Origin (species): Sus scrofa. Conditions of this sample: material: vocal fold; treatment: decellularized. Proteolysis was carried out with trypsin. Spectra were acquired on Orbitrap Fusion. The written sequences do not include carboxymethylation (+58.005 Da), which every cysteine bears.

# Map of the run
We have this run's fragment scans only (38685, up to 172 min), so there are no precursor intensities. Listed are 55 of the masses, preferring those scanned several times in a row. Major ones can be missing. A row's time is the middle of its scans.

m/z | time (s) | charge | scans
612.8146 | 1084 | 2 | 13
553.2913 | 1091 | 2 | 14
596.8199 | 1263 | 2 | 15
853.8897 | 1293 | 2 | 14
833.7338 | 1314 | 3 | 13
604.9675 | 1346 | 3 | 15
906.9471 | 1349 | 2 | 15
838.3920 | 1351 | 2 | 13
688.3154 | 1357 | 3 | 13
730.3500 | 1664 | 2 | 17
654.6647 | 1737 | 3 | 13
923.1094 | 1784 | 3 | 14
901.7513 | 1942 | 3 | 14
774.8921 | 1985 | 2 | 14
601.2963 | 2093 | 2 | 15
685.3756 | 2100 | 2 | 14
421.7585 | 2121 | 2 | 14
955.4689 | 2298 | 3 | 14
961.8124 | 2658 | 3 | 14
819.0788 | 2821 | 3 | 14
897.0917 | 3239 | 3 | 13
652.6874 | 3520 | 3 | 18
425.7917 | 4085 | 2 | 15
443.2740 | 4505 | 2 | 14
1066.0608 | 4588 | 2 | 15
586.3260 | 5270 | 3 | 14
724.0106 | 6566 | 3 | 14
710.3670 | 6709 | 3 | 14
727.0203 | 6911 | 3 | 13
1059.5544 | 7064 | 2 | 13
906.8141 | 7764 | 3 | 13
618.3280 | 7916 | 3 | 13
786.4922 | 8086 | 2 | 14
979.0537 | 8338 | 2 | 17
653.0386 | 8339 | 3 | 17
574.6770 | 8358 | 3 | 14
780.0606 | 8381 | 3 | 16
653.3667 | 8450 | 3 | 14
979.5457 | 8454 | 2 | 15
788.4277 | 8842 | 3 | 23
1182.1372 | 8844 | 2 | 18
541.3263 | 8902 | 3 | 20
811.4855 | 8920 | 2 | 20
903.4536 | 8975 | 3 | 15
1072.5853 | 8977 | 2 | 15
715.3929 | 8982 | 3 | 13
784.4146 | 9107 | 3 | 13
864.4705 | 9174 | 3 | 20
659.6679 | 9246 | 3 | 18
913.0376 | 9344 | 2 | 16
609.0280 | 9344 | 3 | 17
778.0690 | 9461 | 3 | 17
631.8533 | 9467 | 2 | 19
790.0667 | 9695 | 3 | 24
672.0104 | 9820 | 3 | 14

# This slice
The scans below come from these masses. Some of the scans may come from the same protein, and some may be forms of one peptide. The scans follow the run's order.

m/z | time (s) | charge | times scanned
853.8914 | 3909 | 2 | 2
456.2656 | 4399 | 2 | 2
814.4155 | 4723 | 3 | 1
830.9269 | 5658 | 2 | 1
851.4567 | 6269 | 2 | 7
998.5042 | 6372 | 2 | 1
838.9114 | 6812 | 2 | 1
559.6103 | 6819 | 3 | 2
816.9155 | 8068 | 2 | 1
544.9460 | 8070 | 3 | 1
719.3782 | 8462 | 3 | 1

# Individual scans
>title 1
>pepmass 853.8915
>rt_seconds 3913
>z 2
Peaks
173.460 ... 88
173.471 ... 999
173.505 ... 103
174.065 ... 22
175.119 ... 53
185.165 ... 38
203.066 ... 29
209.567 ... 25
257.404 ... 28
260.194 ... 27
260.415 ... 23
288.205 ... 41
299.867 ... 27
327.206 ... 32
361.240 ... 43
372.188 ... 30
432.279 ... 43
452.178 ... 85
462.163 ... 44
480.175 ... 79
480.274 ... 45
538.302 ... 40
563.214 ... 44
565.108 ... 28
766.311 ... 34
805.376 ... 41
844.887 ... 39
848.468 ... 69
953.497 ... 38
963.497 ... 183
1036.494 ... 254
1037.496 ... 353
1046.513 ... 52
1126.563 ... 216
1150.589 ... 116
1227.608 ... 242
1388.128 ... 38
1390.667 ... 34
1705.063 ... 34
Interpreted peaks: y2 (260.194) | y3 (361.240) | y4 (432.279) | y8 (848.468) | y9 (963.497) | y10 (1126.563) | y11 (1227.608) | y12 (1390.667) | b2 (203.066) | b5 (480.175) | b5-18 (462.163) | b6-18 (563.214) | a5 (452.178) | parent-18^2 (844.887)
Best match: SDGGYTYDTSDLATIK (99%)

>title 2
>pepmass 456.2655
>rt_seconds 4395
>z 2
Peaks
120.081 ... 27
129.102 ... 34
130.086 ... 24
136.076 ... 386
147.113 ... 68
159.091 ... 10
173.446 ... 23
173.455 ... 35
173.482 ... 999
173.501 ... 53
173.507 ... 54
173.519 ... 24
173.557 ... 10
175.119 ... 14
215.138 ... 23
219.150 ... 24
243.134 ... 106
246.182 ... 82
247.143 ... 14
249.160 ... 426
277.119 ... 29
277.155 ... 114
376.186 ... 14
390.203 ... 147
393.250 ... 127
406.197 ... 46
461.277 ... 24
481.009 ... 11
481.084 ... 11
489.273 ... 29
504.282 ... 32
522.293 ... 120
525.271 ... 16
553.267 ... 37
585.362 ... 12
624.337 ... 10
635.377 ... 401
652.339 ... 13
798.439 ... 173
Interpreted peaks: y1 (147.113) | y2 (246.182) | y3 (393.250) | y4 (522.293) | y5 (635.377) | y6 (798.439) | b2 (277.155) | y1-18 (129.102) | y1-17 (130.086) | y4-18 (504.282) | a2 (249.160) | internal IE-28 (215.138) | internal FV-28 (219.150) | internal IE (243.134) | internal FV (247.143) | internal EF (277.119) | internal EFV (376.186) | internal IEF (390.203) | internal YIE (406.197) | internal IEFV (489.273) | internal YIEF (553.267) | imm(F) (120.081) | imm(Y) (136.076)
Best match: LYIEFVK (99%)

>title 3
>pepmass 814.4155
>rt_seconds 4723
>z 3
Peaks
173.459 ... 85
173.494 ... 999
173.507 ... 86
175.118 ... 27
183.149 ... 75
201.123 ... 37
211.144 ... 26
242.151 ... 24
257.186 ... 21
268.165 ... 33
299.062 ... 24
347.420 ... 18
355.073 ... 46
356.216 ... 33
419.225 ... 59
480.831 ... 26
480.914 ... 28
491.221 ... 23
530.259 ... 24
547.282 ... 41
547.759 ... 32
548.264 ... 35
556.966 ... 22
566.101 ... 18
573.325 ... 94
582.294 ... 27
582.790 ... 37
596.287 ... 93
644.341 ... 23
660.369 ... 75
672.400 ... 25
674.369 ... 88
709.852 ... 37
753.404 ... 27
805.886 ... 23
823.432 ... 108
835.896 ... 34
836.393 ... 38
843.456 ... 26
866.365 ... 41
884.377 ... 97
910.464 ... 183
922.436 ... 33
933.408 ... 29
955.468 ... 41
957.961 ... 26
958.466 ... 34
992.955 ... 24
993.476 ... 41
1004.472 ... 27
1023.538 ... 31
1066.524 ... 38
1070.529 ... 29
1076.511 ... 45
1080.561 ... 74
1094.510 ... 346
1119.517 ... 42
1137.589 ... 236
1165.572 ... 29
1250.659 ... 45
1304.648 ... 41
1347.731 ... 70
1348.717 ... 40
Interpreted peaks: y4 (419.225) | y5 (547.282) | y6 (660.369) | y7 (823.432) | y8 (910.464) | y9 (1023.538) | y10 (1080.561) | y11 (1137.589) | y13 (1347.731) | y13^2 (674.369) | b9 (884.377) | b10^2 (491.221) | b11 (1094.510) | b11^2 (547.759) | b12^2 (596.287) | b13 (1304.648) | b15^2 (709.852) | y5-17 (530.259) | b9-18 (866.365) | b11-18 (1076.511) | a11 (1066.524) | internal PL-28 (183.149) | internal LS (201.123) | internal PL (211.144) | internal IQ (242.151) | internal PIG (268.165) | b11^2 isotope (548.264)
Best match: SSGEVDHTAPLPIGGLSYIQGNTK (99%)

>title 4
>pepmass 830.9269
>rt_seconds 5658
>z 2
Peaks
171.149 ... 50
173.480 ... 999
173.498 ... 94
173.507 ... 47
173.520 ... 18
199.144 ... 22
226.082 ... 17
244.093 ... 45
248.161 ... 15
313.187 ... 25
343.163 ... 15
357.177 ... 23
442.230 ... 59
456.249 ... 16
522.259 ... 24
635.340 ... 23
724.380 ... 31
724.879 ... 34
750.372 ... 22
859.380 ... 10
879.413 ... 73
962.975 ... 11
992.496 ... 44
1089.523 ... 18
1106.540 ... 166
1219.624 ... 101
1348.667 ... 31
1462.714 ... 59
Interpreted peaks: y2 (248.161) | y4 (522.259) | y5 (635.340) | y6 (750.372) | y7 (879.413) | y8 (992.496) | y9 (1106.540) | y10 (1219.624) | y11 (1348.667) | y12 (1462.714) | b2 (199.144) | b3 (313.187) | b4 (442.230) | y9-17 (1089.523) | a2 (171.149) | internal VNE (343.163) | internal NEI (357.177) | internal VNEI (456.249)
Best match: VVNEINIEDLCLTK (99%)

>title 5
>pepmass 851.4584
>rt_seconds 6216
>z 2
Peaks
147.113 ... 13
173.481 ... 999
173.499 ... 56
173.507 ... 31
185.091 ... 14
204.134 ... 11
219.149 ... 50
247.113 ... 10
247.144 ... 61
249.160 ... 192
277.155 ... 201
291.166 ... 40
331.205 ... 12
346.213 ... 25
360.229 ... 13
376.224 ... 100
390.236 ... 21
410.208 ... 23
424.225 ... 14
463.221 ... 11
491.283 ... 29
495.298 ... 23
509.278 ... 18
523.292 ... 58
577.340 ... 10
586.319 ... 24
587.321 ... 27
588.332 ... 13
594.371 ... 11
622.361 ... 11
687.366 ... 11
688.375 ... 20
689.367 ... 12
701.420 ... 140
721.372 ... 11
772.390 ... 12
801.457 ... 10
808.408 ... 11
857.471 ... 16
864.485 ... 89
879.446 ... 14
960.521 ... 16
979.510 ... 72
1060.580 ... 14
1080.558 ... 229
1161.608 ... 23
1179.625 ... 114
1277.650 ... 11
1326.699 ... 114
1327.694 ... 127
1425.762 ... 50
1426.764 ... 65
Interpreted peaks: y1 (147.113) | y2 (204.134) | y3 (291.166) | y4 (390.236) | y5 (491.283) | y7 (701.420) | y8 (864.485) | y9 (979.510) | y10 (1080.558) | y11 (1179.625) | y12 (1326.699) | y13 (1425.762) | b2 (277.155) | b3 (376.224) | b4 (523.292) | b5 (622.361) | y11-18 (1161.608) | a2 (249.160) | a4 (495.298) | internal VF-28 (219.149) | internal VF (247.144) | internal VFV (346.213) | internal IVF (360.229) | internal FVTD (463.221) | y12 isotope (1327.694) | y13 isotope (1426.764)
Best match: YIVFVTDYPLTVSGK (99%)

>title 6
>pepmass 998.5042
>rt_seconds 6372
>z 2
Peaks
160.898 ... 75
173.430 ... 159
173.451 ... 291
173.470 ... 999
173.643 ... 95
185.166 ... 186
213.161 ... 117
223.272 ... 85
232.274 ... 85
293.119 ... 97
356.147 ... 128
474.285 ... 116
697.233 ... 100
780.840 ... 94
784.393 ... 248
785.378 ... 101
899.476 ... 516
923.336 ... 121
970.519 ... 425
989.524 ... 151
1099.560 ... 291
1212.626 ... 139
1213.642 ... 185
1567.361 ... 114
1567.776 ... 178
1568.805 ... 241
Interpreted peaks: y3 (474.285) | y7 (899.476) | y8 (970.519) | y9 (1099.560) | y10 (1212.626) | y13 (1567.776) | y13^2 (784.393) | b2 (213.161) | a2 (185.166) | internal PEE (356.147)
Best match: VITDPEELEAPNVDWLR (90%)

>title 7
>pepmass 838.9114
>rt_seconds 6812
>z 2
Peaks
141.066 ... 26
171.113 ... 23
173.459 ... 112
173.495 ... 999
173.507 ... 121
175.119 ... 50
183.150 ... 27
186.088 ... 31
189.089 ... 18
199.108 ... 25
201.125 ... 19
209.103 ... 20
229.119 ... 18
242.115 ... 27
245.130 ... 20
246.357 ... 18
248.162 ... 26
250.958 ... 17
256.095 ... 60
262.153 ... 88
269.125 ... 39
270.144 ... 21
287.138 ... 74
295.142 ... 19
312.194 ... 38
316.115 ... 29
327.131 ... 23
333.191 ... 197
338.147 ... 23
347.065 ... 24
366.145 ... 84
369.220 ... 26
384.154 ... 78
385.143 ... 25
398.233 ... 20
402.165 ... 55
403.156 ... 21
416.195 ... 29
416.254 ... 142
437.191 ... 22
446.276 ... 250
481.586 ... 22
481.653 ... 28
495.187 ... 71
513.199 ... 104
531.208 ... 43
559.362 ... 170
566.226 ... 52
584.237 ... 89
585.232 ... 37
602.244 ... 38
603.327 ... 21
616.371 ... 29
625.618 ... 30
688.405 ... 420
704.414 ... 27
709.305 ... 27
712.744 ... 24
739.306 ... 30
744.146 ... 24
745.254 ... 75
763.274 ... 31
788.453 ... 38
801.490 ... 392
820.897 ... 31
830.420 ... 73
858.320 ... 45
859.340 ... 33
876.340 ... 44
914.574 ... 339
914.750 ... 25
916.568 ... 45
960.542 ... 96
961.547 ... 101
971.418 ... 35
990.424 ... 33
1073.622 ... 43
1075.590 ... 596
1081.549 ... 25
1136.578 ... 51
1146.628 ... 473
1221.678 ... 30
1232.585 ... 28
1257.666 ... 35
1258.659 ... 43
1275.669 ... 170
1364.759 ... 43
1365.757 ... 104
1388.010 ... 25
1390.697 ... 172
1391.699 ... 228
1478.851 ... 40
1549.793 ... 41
Interpreted peaks: y1 (175.119) | y2 (262.153) | y3 (333.191) | y4 (446.276) | y5 (559.362) | y6 (688.405) | y7 (801.490) | y8 (914.574) | y9 (1075.590) | y10 (1146.628) | y11 (1275.669) | y12 (1390.697) | b3 (186.088) | b4 (287.138) | b5 (402.165) | b6 (531.208) | b7 (602.244) | b9 (876.340) | y11-18 (1257.666) | b4-18 (269.125) | b5-18 (384.154) | b6-18 (513.199) | b7-18 (584.237) | b8-18 (745.254) | b10-18 (971.418) | internal DEA (316.115) | y11-18 isotope (1258.659) | y12 isotope (1391.699)
Best match: GAGTDEACLIEILASR (99%)
Probable co-eluting peptide: TPIGSFLGSLSSLPATK (2+, m/z 838.47): b2 (199.108) | y2 (248.162) | b3 (312.194) | y4 (416.254) | y6 (616.371) | y10 (960.542) | y11 (1073.622) | y14 (1364.759)

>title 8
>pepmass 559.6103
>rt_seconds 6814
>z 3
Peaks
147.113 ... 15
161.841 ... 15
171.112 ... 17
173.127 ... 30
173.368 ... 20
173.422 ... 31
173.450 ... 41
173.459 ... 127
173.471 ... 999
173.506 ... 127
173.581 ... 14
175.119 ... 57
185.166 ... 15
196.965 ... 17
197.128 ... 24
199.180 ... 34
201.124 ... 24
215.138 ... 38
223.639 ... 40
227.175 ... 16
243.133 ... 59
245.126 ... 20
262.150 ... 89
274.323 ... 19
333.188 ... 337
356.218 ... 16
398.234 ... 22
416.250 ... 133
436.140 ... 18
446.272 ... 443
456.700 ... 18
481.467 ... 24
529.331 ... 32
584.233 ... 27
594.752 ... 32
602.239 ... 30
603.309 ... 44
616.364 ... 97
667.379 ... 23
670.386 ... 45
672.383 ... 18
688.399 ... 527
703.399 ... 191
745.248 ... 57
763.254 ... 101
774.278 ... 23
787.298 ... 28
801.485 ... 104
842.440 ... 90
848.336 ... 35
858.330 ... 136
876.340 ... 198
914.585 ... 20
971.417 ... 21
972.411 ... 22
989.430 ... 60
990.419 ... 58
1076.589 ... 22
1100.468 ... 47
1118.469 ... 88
The same neutral mass as scan 7, at another charge and at about the same time. The peaks in common include scan 7's b7, b9, y1, y2, y3, y4, y6 and y7.
Interpreted peaks: y1 (175.119) | y2 (262.150) | y3 (333.188) | y4 (446.272) | y4^2 (223.639) | y6 (688.399) | y7 (801.485) | b7 (602.239) | b8 (763.254) | b9 (876.340) | b10 (989.430) | b11 (1118.469) | y2-17 (245.126) | y6-18 (670.386) | b7-18 (584.233) | b8-18 (745.248) | b9-18 (858.330) | b10-18 (971.417) | b11-18 (1100.468) | internal LI-28 (199.180) | internal IE-28 (215.138) | internal LI (227.175) | internal IE (243.133) | internal LIE (356.218)
Best match: GAGTDEACLIEILASR (99%)
Probable co-eluting peptide: TPIGSFLGSLSSLPATK (3+, m/z 559.31): y1 (147.113) | y4 (416.250) | y5 (529.331) | b6 (603.309) | y6 (616.364) | y7 (703.399)

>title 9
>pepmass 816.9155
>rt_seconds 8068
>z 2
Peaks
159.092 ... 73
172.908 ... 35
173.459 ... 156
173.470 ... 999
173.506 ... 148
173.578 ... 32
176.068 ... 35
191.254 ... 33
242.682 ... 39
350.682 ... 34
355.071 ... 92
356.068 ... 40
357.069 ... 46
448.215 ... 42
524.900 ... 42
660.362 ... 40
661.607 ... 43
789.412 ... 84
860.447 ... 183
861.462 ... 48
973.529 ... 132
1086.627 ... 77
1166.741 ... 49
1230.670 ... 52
Interpreted peaks: y4 (448.215) | y6 (660.362) | y7 (789.412) | y8 (860.447) | y9 (973.529) | y10 (1086.627) | y12 (1230.670) | imm(W) (159.092)
Best match: SEWGSLLAELVSEGR (99%)

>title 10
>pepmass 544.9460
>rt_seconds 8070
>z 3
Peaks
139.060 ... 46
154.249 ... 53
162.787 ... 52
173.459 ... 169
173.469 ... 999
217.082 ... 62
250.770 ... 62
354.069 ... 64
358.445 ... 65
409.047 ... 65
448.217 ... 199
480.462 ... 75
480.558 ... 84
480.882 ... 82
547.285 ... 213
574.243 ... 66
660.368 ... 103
Interpreted peaks: y4 (448.217) | y5 (547.285) | y6 (660.368) | b2 (217.082)
Best match: SEWGSLLAELVSEGR (90%)

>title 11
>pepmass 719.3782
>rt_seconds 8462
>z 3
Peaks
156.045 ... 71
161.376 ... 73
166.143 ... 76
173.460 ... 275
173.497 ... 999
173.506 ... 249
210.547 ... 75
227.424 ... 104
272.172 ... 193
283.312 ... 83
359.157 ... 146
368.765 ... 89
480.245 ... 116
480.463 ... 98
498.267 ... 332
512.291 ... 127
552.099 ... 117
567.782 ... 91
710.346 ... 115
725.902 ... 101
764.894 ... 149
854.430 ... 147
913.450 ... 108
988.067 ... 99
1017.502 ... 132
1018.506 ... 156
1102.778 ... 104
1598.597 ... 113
Interpreted peaks: y2 (272.172) | y4 (498.267) | y7 (854.430) | y8 (1017.502) | y13^2 (764.894) | b9 (913.450) | internal PMGLL (512.291) | y8 isotope (1018.506)
Best match: SAGWIIPMGLLYDQLPEPR (90%)

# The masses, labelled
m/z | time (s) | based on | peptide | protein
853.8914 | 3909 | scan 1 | SDGGYTYDTSDLATIK | Arginine--tRNA ligase, cytoplasmic (A0A480TM87)
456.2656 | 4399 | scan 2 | LYIEFVK | CABP1
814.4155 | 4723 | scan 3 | SSGEVDHTAPLPIGGLSYIQGNTK | ACSF2
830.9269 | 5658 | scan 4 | VVNEINIEDLCLTK | CISD2
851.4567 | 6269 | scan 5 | YIVFVTDYPLTVSGK | ACSF2
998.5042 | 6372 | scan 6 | VITDPEELEAPNVDWLR | D2HGDH
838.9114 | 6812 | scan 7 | GAGTDEACLIEILASR | Annexin (A0A480XZU6)
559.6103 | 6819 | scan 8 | GAGTDEACLIEILASR | Annexin (A0A480XZU6)
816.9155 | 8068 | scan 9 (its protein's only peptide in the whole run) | SEWGSLLAELVSEGR | 6-phosphofructokinase type B (A0A8D0P2C7) (rests on one peptide)
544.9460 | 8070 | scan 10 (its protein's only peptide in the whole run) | SEWGSLLAELVSEGR | 6-phosphofructokinase type B (A0A8D0P2C7) (rests on one peptide)
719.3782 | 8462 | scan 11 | SAGWIIPMGLLYDQLPEPR | TF

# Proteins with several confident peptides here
- Scans 3 and 5: 2 peptides of Medium-chain acyl-CoA ligase ACSF2, mitochondrial (ACSF2, A0A8D1GYE4). These scans cover residues 169-192 and 711-725 of its 741 residues.